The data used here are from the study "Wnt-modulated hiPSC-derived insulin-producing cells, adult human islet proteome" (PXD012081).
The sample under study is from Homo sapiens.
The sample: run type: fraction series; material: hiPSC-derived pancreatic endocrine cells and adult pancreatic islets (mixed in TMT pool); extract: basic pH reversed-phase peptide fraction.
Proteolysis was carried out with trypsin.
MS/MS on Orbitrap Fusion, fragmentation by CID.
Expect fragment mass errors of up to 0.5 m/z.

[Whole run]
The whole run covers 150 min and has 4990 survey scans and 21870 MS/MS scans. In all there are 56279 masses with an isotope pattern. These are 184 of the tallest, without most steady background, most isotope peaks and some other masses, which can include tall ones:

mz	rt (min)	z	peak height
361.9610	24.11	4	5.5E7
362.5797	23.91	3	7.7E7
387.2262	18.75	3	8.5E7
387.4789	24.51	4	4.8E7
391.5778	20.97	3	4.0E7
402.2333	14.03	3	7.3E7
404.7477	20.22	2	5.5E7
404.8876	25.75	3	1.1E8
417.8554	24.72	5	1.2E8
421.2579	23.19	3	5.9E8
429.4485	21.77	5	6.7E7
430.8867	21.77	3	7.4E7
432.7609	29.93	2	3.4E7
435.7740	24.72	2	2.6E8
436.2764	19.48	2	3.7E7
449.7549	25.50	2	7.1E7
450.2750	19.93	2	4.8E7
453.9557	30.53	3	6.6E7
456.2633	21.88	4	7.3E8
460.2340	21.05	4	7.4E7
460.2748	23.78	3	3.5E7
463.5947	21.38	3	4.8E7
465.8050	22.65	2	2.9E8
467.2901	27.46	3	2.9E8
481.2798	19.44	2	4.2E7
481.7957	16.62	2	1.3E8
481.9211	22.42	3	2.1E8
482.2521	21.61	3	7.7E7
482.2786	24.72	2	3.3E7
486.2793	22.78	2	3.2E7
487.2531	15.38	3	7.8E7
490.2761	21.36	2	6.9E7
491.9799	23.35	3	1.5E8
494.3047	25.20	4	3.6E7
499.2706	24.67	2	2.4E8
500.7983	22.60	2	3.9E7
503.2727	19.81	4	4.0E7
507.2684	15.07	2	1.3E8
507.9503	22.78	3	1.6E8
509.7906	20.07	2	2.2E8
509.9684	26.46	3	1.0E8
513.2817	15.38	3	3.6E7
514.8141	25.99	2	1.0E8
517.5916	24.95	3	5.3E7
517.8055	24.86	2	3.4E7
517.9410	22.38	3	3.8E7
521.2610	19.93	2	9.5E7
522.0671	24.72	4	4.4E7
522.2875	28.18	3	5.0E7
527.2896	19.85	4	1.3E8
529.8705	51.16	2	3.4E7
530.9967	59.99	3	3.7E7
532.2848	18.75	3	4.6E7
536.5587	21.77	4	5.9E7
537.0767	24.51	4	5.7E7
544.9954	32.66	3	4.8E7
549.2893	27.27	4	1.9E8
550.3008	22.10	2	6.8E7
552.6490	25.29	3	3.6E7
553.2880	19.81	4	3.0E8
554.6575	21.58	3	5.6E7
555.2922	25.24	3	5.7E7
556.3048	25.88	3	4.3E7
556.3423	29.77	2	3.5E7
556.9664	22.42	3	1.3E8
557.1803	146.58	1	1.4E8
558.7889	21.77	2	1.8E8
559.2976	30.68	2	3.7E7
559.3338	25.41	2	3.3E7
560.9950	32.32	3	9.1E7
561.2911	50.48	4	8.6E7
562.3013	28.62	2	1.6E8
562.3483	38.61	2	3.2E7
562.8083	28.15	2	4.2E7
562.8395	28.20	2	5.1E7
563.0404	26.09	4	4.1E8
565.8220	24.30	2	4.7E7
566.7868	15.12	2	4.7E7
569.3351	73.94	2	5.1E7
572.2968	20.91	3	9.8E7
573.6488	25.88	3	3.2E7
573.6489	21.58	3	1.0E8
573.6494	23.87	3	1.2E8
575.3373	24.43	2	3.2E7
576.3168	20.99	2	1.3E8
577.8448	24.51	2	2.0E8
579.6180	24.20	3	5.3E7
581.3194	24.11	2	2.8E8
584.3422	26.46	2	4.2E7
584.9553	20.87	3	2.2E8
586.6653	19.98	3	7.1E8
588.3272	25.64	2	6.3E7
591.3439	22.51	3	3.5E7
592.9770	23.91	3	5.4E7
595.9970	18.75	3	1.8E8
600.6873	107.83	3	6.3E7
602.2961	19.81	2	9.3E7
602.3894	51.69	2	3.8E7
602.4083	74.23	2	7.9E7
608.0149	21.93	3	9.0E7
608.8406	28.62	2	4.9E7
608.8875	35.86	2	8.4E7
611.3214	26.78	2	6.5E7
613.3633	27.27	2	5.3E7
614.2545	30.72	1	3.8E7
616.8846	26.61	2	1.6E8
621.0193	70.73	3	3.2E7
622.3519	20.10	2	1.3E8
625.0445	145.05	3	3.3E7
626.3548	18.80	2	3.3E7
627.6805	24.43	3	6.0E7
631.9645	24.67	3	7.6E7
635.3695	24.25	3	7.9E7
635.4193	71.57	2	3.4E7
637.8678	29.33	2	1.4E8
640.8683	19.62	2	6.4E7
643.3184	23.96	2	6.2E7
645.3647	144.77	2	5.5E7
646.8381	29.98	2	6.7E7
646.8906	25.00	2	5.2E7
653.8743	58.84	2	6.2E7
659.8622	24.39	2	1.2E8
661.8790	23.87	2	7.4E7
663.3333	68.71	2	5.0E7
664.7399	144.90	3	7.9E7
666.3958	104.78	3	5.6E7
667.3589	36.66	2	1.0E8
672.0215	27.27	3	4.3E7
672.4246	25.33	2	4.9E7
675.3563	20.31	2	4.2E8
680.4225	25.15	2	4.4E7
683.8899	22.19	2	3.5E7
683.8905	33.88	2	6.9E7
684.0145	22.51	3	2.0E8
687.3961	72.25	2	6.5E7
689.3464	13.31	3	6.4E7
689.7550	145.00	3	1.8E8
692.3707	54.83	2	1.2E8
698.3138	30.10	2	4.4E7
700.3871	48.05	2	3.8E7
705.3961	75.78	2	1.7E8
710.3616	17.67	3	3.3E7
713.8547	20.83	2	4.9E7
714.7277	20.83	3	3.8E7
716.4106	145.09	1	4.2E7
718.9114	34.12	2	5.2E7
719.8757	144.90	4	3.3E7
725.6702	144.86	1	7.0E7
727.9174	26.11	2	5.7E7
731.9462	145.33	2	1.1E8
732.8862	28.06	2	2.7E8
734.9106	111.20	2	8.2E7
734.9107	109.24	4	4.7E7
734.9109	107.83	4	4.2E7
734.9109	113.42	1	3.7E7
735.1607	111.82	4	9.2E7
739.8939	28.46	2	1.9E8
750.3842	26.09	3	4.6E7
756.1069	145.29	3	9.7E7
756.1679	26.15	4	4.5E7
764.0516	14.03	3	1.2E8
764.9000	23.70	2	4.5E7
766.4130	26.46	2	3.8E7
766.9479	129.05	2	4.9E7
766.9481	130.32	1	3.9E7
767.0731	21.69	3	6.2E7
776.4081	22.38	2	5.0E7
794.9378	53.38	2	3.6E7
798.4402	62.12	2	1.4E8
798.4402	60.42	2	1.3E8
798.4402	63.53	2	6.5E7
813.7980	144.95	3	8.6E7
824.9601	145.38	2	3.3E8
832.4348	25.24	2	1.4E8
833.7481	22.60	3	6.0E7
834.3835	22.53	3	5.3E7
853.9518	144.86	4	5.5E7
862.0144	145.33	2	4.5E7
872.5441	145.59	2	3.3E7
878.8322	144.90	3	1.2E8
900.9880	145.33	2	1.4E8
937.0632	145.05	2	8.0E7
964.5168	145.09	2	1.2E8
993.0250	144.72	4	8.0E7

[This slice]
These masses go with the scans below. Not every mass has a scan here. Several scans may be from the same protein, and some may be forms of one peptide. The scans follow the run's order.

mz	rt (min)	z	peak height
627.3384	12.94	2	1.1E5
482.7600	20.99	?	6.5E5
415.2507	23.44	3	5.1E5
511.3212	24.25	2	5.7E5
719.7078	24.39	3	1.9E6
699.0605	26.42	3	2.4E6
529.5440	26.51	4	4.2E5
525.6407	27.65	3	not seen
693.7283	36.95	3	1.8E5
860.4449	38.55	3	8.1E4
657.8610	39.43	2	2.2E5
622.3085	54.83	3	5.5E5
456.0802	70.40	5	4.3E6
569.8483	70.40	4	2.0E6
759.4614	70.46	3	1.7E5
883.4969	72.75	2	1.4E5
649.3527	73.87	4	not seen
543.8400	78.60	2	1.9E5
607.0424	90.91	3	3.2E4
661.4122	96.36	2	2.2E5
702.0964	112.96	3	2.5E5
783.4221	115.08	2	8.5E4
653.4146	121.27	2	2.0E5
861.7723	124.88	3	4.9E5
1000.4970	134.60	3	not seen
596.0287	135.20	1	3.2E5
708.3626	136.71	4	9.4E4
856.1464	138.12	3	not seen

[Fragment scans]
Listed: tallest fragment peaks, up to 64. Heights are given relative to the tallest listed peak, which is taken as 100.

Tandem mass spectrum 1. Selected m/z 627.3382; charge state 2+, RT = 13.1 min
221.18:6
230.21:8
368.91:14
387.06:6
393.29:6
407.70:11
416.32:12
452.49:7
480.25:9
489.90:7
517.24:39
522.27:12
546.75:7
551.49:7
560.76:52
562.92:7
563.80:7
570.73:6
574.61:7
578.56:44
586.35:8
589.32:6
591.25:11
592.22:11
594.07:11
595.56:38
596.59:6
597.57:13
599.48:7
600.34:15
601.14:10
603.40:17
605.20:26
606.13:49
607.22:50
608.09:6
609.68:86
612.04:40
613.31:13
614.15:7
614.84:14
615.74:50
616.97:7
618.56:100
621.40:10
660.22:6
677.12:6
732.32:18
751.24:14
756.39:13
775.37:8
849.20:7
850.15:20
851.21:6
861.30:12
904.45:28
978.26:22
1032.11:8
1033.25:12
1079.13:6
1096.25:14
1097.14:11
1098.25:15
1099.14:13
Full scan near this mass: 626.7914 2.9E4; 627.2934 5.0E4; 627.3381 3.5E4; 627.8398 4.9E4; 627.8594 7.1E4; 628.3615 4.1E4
Interpretation: (+229.16)-YETQVQTR, 80%
Labelled peaks: y3-NH3+ 387.06; b1+ 393.29; b2+ 522.27; b3-H2O+ 605.20; precursor-H2O++ 618.56; y6+ 732.32; b4+ 751.24; b5+ 850.15; b5+ isotope 851.21; y7+ 861.30; b6+ 978.26

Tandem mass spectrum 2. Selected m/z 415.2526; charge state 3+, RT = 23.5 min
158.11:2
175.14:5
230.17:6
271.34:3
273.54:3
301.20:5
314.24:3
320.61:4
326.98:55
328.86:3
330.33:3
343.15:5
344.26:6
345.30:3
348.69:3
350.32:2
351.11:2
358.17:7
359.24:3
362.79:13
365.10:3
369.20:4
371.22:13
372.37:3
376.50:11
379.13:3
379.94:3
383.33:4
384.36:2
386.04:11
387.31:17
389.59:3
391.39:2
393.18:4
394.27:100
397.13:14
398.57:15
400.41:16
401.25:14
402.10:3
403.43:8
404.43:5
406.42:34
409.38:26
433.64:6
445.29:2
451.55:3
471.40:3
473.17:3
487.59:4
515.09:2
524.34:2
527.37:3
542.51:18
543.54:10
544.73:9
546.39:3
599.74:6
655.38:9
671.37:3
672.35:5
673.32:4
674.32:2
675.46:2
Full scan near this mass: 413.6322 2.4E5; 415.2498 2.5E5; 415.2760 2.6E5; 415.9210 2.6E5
Interpretation: no reliable match

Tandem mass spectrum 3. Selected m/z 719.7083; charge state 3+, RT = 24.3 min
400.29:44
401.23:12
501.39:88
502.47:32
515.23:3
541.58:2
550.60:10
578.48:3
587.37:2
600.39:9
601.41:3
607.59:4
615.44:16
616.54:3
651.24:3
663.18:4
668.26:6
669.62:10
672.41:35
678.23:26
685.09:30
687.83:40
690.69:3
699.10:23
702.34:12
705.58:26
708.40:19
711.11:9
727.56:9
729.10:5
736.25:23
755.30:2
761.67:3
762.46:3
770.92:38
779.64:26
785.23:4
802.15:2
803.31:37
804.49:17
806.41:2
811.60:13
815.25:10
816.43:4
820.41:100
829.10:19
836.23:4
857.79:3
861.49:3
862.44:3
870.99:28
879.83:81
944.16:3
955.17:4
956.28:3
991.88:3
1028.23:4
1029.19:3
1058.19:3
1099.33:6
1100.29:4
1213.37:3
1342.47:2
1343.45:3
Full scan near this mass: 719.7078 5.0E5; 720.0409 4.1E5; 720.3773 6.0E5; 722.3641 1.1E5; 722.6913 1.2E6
Interpretation: (+229.16)-QGSITSPQANEQSVTPQR, 99%
Labelled peaks: y3+ 400.29; y3+ isotope 401.23; y4+ 501.39; y4+ isotope 502.47; b9++ 550.60; y5+ 600.39; y5+ isotope 601.41; b10++ 607.59; b4+ 615.44; b4+ isotope 616.54; y12++ 678.23; b12++ 736.25; b13++ 779.64; b6+ 803.31; b6+ isotope 804.49; y7+ 815.25; y7+ isotope 816.43; b15++ 879.83

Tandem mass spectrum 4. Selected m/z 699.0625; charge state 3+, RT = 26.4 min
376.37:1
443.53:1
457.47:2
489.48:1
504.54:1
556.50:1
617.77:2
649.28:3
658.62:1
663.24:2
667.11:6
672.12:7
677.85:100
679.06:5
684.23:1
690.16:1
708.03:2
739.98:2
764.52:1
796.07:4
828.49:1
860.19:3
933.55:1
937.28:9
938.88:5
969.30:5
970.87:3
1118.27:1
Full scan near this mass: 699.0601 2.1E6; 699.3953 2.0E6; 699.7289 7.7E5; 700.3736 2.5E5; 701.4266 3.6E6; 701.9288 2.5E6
Interpretation: (+229.16)-M(+15.99)ENK(+229.16)PTSSELQK(+229.16), 65%; else (+229.16)-MQQYVTDVRQLQK(+229.16), 5%
More than one peptide fits the precursor and some of the fragments.
Labelled peaks, assuming the first: y3+ 617.77; y11++ 860.19

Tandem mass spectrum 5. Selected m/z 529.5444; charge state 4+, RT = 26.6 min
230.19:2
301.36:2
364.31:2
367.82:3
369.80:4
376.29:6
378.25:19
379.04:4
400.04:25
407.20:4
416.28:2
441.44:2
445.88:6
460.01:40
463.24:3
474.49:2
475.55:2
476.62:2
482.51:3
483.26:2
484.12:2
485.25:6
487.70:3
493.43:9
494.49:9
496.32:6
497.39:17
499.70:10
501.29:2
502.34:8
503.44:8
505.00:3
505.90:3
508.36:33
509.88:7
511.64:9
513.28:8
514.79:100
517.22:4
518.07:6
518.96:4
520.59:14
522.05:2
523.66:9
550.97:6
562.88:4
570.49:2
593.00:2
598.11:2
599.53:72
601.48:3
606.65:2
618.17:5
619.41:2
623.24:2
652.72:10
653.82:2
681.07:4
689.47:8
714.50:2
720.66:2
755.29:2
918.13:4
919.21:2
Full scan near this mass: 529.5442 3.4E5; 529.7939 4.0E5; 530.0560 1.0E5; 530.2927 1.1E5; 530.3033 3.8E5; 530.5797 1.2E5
Interpretation: (+229.16)-YPQHYPPPPAPQHK(+229.16), 99%
Labelled peaks: y1+ 376.29; b4++ 378.25; y9+++ 400.04; b5++ 460.01; y2-NH3+ 496.32; y7++ 502.34; b6++ 508.36; y2+ 513.28; y8++ 550.97; y9++ 599.53; b10++ 689.47; b4+ 755.29

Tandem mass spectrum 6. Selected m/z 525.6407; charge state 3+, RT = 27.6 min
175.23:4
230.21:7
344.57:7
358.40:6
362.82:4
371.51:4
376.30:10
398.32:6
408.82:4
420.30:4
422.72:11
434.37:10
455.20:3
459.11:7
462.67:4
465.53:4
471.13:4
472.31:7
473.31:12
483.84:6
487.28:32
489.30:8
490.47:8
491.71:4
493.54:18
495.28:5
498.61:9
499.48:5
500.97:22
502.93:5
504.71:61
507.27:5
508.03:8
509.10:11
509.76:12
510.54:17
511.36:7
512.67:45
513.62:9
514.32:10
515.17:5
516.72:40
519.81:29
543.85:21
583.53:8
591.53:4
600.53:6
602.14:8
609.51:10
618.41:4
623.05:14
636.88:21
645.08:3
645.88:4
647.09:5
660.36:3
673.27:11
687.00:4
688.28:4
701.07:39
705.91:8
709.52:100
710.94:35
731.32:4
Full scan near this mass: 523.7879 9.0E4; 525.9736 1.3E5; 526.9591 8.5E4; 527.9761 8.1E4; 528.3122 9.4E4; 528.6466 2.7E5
Interpretation: (+229.16)-QK(+229.16)EELWQR, 98%
Labelled peaks: y1+ 175.23; b3++ 422.72; b4++ 487.28; y3+ 489.30; precursor-H2O+++ 519.81; b5++ 543.85; y7++ 609.51; b6++ 636.88; b7++ 701.07; y5+ 731.32

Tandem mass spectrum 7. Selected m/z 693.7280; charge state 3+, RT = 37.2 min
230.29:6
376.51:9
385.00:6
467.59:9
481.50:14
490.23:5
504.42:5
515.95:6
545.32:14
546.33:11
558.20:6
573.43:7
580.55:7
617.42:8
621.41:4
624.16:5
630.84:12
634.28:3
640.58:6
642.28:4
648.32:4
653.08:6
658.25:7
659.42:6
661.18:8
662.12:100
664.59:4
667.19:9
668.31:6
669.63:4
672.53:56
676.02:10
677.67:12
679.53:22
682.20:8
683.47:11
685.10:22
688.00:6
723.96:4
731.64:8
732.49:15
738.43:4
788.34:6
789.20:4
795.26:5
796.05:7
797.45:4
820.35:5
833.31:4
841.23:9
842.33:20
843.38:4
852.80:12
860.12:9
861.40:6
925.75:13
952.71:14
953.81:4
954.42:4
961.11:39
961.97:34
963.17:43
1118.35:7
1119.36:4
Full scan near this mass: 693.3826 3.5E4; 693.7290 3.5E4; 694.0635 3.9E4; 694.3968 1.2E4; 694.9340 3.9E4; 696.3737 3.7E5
Interpretation: (+229.16)-MENK(+229.16)PTSSELQK(+229.16), 99%
Labelled peaks: y1+ 376.51; b4++ 481.50; b2+ 490.23; y2+ 504.42; b6++ 580.55; y3+ 617.42; b7++ 624.16; b11++ 852.80; y11++ 860.12

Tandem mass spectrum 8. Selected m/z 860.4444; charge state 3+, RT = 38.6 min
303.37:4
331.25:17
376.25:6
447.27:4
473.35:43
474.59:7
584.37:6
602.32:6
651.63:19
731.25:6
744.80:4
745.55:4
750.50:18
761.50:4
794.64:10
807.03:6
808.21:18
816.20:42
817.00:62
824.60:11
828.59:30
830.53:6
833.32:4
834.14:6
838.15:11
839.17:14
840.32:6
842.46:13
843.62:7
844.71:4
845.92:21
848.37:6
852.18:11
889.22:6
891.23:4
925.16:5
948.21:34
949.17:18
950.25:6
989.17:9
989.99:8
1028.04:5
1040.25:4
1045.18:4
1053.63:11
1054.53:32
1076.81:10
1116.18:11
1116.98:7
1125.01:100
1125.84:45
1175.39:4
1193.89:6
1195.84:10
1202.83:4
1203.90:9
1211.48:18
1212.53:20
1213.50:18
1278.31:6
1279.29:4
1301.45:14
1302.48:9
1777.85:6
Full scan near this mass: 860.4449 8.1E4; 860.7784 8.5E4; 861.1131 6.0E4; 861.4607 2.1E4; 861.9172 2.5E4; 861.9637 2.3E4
Interpretation: (+229.16)-TPPPRPSPLEAGSDGC(+57.02)EEPK(+229.16), 99%
Labelled peaks: b1+ 331.25; y1+ 376.25; y2+ 473.35; y3-H2O+ 584.37; y3+ 602.32; b10++ 651.63; y4+ 731.25; b14++ 816.20; y5+ 891.23; b16++ 925.16; y6+ 948.21; y6+ isotope 949.17; b17++ 989.17; y17++ 1028.04; y18++ 1076.81; y19-H2O++ 1116.18; y19++ 1125.01; y10+ 1278.31; y10+ isotope 1279.29; b10+ 1301.45; b10+ isotope 1302.48

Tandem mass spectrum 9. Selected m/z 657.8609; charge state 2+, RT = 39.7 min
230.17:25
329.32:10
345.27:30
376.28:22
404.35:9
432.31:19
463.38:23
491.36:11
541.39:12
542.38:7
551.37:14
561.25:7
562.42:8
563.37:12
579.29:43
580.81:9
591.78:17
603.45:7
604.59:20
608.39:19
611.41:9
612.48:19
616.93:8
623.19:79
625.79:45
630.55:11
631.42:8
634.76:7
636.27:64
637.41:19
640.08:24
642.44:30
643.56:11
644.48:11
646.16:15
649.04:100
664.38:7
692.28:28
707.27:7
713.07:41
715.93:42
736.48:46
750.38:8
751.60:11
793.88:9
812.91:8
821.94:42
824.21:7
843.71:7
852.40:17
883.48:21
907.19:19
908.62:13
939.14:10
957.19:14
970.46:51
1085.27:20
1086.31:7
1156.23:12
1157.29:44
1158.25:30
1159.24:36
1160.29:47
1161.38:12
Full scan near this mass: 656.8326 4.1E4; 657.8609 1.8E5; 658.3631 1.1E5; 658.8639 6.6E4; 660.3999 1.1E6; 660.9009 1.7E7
Interpretation: (+229.16)-DSFIC(+57.02)SK(+229.16), 99%
Labelled peaks: b1+ 345.27; y1+ 376.28; a2+ 404.35; b2+ 432.31; y2+ 463.38; a3+ 551.37; b3-H2O+ 561.25; b3-NH3+ 562.42; b3+ 579.29; y3+ 623.19; precursor-H2O++ 649.04; a4+ 664.38; b4+ 692.28; y4+ 736.48; b5+ 852.40; y5+ 883.48; y6+ 970.46

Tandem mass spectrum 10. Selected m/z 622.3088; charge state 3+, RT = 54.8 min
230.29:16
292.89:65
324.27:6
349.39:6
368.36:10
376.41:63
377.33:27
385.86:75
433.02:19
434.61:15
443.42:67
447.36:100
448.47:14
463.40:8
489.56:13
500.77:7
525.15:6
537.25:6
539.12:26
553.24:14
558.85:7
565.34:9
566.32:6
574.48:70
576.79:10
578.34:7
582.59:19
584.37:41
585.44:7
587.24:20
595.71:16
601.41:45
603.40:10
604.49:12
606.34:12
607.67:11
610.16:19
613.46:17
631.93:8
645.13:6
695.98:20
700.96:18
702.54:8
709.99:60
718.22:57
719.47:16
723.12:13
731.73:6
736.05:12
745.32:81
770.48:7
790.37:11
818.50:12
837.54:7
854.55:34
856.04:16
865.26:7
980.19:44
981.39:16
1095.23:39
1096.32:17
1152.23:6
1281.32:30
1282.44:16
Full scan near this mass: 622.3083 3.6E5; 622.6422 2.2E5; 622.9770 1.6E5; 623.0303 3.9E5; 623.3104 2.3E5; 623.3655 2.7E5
Interpretation: (+229.16)-FPEDFDDGEHAK(+229.16), 99%
Labelled peaks: y3++ 292.89; y1+ 376.41; y5++ 385.86; y6++ 443.42; y2+ 447.36; y2+ isotope 448.47; y7++ 500.77; b7-H2O++ 539.12; y8-H2O++ 565.34; y8++ 574.48; b8++ 576.79; y3+ 584.37; y3+ isotope 585.44; b3+ 603.40; y9++ 631.93; b10-H2O++ 700.96; b10++ 709.99; b4+ 718.22; b11++ or y11++ 745.32; y5+ 770.48; b5+ 865.26; b6+ 980.19; b6+ isotope 981.39; b7+ 1095.23; b7+ isotope 1096.32; b8+ 1152.23; b9+ 1281.32; b9+ isotope 1282.44

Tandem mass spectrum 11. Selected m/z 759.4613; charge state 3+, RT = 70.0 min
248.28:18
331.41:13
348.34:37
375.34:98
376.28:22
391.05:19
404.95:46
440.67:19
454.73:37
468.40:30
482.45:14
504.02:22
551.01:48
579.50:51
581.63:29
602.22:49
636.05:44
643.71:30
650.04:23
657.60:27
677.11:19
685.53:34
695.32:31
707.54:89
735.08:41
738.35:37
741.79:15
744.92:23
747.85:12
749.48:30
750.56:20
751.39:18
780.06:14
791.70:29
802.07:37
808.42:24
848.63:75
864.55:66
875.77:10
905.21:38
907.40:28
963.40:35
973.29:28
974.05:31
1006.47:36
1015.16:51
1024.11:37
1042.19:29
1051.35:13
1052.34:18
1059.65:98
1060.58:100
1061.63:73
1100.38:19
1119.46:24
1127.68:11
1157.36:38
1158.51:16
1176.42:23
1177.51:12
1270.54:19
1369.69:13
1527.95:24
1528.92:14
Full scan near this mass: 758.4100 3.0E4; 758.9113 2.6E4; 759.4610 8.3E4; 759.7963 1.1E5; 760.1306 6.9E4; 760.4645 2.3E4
Interpretation: (+229.16)-LPK(+229.16)GVGFRVGGETGSK(+229.16), 95%
Labelled peaks: y8++ 482.45; b7++ 579.50; b8++ 657.60; y7+ 864.55; b14++ 907.40; y8+ 963.40; y9+ 1119.46

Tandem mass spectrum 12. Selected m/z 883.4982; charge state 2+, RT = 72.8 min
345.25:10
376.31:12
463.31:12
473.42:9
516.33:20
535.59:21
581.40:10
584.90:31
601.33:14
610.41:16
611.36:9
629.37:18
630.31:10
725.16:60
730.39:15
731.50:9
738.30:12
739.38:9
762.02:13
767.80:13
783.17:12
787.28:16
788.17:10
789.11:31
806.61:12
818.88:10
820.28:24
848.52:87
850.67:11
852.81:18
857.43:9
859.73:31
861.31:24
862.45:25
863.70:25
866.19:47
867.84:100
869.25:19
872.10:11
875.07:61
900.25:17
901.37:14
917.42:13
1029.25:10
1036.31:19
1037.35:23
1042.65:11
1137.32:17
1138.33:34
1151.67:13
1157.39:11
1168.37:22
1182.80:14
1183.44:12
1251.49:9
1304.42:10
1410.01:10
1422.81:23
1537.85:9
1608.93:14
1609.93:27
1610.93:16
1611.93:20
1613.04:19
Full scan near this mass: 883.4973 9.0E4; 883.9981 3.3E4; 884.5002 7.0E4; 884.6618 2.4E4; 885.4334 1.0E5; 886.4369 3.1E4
Interpretation: (+229.16)-DGNITGIQQFSK(+229.16), 99%
Labelled peaks: b1+ 345.25; y1+ 376.31; y2+ 463.31; b3+ 516.33; a4+ 601.33; y3+ 610.41; b4+ 629.37; b5+ 730.39; y4+ 738.30; b6+ 787.28; b6+ isotope 788.17; y5+ 866.19; b7+ 900.25; y7+ 1036.31; y8+ 1137.32

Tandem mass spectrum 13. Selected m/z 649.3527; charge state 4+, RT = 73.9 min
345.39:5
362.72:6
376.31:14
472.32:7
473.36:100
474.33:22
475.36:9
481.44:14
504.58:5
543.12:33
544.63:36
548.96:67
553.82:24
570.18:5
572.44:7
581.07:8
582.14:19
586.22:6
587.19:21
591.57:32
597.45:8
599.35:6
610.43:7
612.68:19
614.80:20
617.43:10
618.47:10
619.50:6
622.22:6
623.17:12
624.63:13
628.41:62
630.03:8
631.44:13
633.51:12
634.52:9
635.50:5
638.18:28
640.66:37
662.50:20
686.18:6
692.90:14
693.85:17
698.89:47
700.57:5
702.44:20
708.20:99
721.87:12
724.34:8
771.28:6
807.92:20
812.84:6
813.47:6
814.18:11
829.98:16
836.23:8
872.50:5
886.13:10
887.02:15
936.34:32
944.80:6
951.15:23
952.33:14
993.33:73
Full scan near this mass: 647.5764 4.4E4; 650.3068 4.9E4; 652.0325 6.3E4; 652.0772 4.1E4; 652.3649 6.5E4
Interpretation: (+229.16)-DGSAFEDGLRHPFIVNHPK(+229.16), 99%
Labelled peaks: y4++ 362.72; y1+ 376.31; y2+ 473.36; y2+ isotope 474.33; b14+++ 591.57; b16+++ 662.50; b11-H2O++ 698.89; b11++ or b17+++ 708.20; y4+ 724.34; b13++ 829.98; b6+ 836.23; b14++ 886.13; y6+ 936.34; b7+ 951.15; b7+ isotope 952.33; b16++ 993.33

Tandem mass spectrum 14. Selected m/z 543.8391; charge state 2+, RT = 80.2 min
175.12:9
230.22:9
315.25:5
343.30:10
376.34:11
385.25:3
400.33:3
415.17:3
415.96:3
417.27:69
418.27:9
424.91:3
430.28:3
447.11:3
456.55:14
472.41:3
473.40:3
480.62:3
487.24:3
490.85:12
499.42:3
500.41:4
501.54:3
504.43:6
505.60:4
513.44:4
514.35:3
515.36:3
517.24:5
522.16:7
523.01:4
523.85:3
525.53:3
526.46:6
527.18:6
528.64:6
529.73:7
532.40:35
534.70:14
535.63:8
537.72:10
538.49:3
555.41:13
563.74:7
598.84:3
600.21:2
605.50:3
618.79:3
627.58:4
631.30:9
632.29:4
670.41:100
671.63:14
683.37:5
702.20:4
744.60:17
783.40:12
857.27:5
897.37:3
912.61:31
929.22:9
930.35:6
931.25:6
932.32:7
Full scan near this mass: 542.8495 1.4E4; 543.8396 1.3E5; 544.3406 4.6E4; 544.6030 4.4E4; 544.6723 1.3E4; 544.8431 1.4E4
Interpretation: (+229.16)-ILVDLER, 90%
Labelled peaks: y1+ 175.12; a1+ 315.25; b1+ 343.30; y3-NH3+ 400.33; y3+ 417.27; y3+ isotope 418.27; b2+ 456.55; y4-NH3+ 515.36; y4+ 532.40; precursor-H2O++ 534.70; b3+ 555.41; y5+ 631.30; y5+ isotope 632.29; b4+ 670.41; y6+ 744.60; b5+ 783.40; b6+ 912.61

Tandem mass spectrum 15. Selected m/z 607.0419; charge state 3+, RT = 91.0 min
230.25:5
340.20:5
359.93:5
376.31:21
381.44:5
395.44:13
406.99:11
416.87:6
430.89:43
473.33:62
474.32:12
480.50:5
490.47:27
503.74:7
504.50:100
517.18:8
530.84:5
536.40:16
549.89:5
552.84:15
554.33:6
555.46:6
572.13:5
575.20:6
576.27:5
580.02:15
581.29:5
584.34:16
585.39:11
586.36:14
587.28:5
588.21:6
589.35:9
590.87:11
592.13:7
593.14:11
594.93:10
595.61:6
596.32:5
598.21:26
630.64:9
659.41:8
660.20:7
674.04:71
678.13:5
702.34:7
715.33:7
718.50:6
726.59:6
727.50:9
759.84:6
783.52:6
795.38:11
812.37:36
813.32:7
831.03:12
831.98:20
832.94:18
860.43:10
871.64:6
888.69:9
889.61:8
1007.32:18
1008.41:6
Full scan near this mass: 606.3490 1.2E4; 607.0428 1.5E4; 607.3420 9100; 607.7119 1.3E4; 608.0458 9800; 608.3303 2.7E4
Interpretation: (+229.16)-K(+229.16)MAAFPLEPK(+229.16), 99%
Labelled peaks: y1+ 376.31; b3++ 395.44; y5++ 406.99; b4++ 430.89; y2+ 473.33; y2+ isotope 474.32; y6++ 480.50; b5++ 504.50; b6++ 552.84; y3-H2O+ 584.34; b8++ 674.04; y4+ 715.33; b2+ 718.50; y5-NH3+ 795.38; y5+ 812.37; y5+ isotope 813.32; b4+ 860.43

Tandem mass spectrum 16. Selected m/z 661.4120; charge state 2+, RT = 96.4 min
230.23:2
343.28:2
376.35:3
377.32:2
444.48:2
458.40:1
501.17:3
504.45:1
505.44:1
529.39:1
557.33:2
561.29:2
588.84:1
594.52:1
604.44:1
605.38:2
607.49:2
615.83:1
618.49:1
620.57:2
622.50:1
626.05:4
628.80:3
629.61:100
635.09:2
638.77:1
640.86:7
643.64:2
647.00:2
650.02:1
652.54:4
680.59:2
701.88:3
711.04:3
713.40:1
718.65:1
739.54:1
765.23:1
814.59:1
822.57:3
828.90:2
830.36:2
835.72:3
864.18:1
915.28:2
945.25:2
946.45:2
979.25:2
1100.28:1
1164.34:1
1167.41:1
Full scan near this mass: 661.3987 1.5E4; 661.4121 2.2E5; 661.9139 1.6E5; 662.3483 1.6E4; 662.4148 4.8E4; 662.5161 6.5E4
Interpretation: (+229.16)-LTIM(+15.99)LEK(+229.16), 90%
Labelled peaks: y1+ 376.35; precursor-H2O++ 652.54

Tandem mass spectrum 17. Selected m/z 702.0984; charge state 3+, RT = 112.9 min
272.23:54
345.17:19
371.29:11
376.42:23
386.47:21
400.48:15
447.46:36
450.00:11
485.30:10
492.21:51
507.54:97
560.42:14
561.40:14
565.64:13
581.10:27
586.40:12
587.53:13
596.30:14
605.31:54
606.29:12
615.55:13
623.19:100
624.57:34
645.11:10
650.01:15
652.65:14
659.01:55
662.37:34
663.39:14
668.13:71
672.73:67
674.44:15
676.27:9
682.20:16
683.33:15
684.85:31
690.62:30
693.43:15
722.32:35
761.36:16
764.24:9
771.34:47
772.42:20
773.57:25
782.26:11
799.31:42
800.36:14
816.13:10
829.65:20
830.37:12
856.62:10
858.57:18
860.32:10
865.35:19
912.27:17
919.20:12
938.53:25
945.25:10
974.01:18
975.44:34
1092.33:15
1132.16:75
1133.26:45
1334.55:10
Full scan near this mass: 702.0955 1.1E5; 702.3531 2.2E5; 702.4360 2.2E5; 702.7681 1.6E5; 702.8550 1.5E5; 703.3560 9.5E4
Interpretation: (+229.16)-K(+229.16)IPNAFDVVTNAK(+229.16), 99%
Labelled peaks: y1+ 376.42; y2+ 447.46; b5++ 492.21; y3+ 561.40; b6++ 565.64; b1+ 587.53; b7++ 623.19; y4+ 662.37; y4+ isotope 663.39; b8++ 672.73; b9++ 722.32; y5+ 761.36; b11++ 829.65; b12++ 865.35; y7+ 975.44

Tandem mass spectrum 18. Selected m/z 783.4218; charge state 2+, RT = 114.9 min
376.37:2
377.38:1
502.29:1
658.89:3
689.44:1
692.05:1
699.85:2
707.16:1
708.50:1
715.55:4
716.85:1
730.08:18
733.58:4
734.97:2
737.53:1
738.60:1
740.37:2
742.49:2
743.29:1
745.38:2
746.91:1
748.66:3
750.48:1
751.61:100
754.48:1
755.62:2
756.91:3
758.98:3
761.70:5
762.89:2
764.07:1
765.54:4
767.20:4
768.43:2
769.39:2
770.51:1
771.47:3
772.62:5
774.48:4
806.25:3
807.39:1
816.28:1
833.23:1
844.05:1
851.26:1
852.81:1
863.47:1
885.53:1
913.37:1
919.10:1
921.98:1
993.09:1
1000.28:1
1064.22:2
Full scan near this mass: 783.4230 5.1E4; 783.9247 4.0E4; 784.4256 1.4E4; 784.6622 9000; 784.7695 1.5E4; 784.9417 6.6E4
Interpretation: (+229.16)-FLNEM(+15.99)IAPVMR, 90%
Labelled peaks: b4-H2O+ 715.55; b4+ 733.58; precursor-H2O++ 774.48

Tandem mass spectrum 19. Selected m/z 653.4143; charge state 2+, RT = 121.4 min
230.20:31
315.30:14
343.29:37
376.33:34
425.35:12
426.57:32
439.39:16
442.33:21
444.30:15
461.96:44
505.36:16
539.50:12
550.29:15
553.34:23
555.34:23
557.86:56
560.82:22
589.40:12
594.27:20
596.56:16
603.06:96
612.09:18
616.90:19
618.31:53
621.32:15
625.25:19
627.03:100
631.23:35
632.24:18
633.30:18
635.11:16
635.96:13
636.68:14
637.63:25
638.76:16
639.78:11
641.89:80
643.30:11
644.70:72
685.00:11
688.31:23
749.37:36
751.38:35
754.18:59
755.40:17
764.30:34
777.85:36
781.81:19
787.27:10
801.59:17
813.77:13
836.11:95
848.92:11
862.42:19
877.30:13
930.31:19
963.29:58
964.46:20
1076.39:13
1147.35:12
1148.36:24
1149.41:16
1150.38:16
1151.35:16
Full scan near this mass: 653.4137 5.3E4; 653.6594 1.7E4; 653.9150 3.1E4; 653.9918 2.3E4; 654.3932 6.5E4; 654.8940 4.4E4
Interpretation: (+229.16)-LTIMLEK(+229.16), 99%
Labelled peaks: a1+ 315.30; b1+ 343.29; y1+ 376.33; b2+ 444.30; y2+ 505.36; y3+ 618.31; precursor-H2O++ 644.70; b4+ 688.31; y4+ 749.37; b5+ 801.59; y5+ 862.42; b6+ 930.31; y6+ 963.29; y6+ isotope 964.46

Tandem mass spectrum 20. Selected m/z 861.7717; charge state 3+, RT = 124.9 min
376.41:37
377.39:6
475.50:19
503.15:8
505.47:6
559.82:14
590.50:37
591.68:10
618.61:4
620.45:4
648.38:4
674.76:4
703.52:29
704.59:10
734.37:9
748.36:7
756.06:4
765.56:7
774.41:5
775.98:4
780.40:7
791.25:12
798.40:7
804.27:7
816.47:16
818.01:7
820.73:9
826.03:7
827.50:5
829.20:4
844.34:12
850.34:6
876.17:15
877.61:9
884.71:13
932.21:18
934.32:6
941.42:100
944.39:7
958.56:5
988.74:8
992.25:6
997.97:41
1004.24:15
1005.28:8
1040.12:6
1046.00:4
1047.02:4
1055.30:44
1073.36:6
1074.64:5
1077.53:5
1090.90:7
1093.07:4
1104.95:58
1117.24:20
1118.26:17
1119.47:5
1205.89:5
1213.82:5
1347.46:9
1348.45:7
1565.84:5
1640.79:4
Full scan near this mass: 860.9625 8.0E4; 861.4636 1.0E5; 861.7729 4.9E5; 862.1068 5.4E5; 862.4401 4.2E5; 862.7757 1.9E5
Interpretation: (+229.16)-DQM(+15.99)QQQ(+0.98)LNDYEQLLDVK(+229.16), 45%; else (+229.16)-DQM(+15.99)QQ(+0.98)QLNDYEQLLDVK(+229.16), 25%; else (+229.16)-DQM(+15.99)QQQLN(+0.98)DYEQLLDVK(+229.16), 20%; else (+229.16)-DQM(+15.99)Q(+0.98)QQLNDYEQLLDVK(+229.16), 5%
Localization is not certain.
Labelled peaks, assuming the first: y1+ 376.41; y1+ isotope 377.39; y2+ 475.50; b7++ 559.82; y3+ 590.50; y3+ isotope 591.68; y4+ 703.52; y4+ isotope 704.59; b4+ 748.36; b10++ 756.06; y5-H2O+ 798.40; y5+ 816.47; b11++ 820.73; b5+ 876.17; b12++ 884.71; b13-H2O++ 932.21; b13++ 941.42; y6+ 944.39; b14++ 997.97; b15-H2O++ 1046.00; b15++ 1055.30; b16++ 1104.95; b9+ 1347.46; b9+ isotope 1348.45

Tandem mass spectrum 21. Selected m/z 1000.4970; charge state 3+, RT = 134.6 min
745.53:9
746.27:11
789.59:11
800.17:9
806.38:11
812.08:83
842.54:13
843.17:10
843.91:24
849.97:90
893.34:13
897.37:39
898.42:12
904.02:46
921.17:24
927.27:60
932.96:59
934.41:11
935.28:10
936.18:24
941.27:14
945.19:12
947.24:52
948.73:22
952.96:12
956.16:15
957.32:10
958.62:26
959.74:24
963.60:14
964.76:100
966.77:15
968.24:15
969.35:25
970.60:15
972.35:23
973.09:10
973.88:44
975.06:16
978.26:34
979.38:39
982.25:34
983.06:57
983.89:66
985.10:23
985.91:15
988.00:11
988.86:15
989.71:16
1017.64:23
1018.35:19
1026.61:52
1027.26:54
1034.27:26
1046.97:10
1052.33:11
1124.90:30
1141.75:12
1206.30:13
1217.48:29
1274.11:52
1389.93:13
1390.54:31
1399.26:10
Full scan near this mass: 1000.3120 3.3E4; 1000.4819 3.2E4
Interpretation: (+229.16)-DK(+229.16)EETEGNESSEATSPVNAIYSLA, 90%
Labelled peaks: b12++ 897.37; b13++ 932.96; y9+ 947.24; b14++ 983.89; b15++ 1027.26; y10+ 1034.27; b17++ 1124.90; y12+ 1206.30; b19++ 1217.48; b20++ 1274.11; b22++ 1399.26

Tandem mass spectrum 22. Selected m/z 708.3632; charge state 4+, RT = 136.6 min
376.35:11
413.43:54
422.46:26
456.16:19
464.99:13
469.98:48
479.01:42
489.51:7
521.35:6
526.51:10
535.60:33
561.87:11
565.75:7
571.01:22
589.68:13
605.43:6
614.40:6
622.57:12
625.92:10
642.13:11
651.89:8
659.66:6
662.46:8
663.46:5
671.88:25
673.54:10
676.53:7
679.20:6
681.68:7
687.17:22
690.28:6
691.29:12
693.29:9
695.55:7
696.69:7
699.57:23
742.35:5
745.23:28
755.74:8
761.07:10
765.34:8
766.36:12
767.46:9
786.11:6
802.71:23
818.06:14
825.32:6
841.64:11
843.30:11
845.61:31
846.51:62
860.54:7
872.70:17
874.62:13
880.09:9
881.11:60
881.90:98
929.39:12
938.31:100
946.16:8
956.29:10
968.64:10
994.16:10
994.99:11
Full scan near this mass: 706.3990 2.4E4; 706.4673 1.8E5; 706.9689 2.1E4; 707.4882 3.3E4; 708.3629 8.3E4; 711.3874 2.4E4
Interpretation: (+229.16)-HTC(+57.02)GGTLIASNFVLTAAHC(+57.02)ISNTR, 90%
Labelled peaks: b6++ 422.46; b7++ 479.01; y14+++ or b8++ 535.60; y10++ 565.75; b9++ 571.01; b10++ 614.40; y11++ 622.57; y17+++ 625.92; b5+ 742.35; b12++ or y13++ 745.23; y14++ 802.71; b6-H2O+ 825.32; b6+ 843.30; y16++ 881.90; y17++ 938.31; b7+ 956.29; y18++ 994.99

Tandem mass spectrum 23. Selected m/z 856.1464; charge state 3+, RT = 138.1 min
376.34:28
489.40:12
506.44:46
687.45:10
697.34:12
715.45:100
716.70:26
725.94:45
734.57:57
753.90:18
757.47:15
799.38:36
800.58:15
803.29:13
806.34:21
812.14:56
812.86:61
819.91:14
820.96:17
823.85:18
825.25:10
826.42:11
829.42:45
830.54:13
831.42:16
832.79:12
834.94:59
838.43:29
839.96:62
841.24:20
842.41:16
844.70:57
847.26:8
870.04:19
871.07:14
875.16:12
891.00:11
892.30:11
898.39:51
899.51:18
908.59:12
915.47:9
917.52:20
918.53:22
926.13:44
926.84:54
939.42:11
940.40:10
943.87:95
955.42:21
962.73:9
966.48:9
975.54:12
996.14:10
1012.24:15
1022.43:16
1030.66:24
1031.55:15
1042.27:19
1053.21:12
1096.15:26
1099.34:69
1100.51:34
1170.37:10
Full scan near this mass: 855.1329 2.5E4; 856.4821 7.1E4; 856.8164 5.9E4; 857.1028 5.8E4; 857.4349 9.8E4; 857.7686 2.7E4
Interpretation: (+229.16)-YLPPVVGGSPAEQVNNPELK(+229.16), 99%
Labelled peaks: y1+ 376.34; y2+ 489.40; y4-H2O+ 697.34; y4+ 715.45; y11++ 734.57; b5+ 799.38; y13++ 806.34; b14++ 812.86; y5+ 829.42; y5+ isotope 830.54; y14++ 834.94; b6+ 898.39; b6+ isotope 899.51; b16-H2O++ 917.52; b16++ 926.84; b7+ 955.42; b19++ 1096.15; b9+ 1099.34; b9+ isotope 1100.51

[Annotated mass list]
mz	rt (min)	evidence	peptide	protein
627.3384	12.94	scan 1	(+229.16)-YETQVQTR (uncertain)	EIF2AK4, if the peptide is right
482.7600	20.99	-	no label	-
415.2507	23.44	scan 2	no label	-
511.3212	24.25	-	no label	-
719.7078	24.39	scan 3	(+229.16)-QGSITSPQANEQSVTPQR	SRRM2
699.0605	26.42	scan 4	(+229.16)-M(+15.99)ENK(+229.16)PTSSELQK(+229.16) (uncertain)	PAM, if the peptide is right
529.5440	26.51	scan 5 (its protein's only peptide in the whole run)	(+229.16)-YPQHYPPPPAPQHK(+229.16)	PARD3B (rests on one peptide)
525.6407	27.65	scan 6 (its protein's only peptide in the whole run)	(+229.16)-QK(+229.16)EELWQR	NCAPG2 (rests on one peptide)
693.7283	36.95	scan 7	(+229.16)-MENK(+229.16)PTSSELQK(+229.16)	PAM
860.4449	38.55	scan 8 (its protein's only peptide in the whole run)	(+229.16)-TPPPRPSPLEAGSDGC(+57.02)EEPK(+229.16)	SPINDOC (rests on one peptide)
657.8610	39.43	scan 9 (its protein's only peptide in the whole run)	(+229.16)-DSFIC(+57.02)SK(+229.16)	KIT (rests on one peptide)
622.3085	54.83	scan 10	(+229.16)-FPEDFDDGEHAK(+229.16)	EIF2AK4
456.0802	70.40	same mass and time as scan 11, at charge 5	(+229.16)-LPK(+229.16)GVGFRVGGETGSK(+229.16)	PAM
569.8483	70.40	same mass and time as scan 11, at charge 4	(+229.16)-LPK(+229.16)GVGFRVGGETGSK(+229.16)	PAM
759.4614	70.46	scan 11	(+229.16)-LPK(+229.16)GVGFRVGGETGSK(+229.16)	PAM
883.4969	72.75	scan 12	(+229.16)-DGNITGIQQFSK(+229.16)	CHD8
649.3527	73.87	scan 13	(+229.16)-DGSAFEDGLRHPFIVNHPK(+229.16)	ADAR
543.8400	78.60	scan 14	(+229.16)-ILVDLER	-
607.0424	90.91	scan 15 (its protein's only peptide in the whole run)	(+229.16)-K(+229.16)MAAFPLEPK(+229.16)	DHX33 (rests on one peptide)
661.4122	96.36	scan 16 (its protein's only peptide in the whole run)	(+229.16)-LTIM(+15.99)LEK(+229.16)	ERI1 (rests on one peptide)
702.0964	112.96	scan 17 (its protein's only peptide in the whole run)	(+229.16)-K(+229.16)IPNAFDVVTNAK(+229.16)	MAPK7 (rests on one peptide)
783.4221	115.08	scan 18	(+229.16)-FLNEM(+15.99)IAPVMR	PCYOX1
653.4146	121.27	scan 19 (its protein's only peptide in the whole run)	(+229.16)-LTIMLEK(+229.16)	ERI1 (rests on one peptide)
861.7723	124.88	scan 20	(+229.16)-DQM(+15.99)QQQ(+0.98)LNDYEQLLDVK(+229.16) (site uncertain)	LMNB1
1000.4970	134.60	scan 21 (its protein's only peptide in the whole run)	(+229.16)-DK(+229.16)EETEGNESSEATSPVNAIYSLA	NFASC (rests on one peptide)
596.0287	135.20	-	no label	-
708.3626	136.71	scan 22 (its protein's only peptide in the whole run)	(+229.16)-HTC(+57.02)GGTLIASNFVLTAAHC(+57.02)ISNTR	CTRC (rests on one peptide)
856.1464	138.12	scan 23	(+229.16)-YLPPVVGGSPAEQVNNPELK(+229.16)	GPC2

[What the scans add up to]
- Scans 7 and 11: 2 peptides of Peptidyl-glycine alpha-amidating monooxygenase (PAM, P19021). These scans cover residues 145-160 and 838-849 of its 973 residues. Scan 4 may belong here too.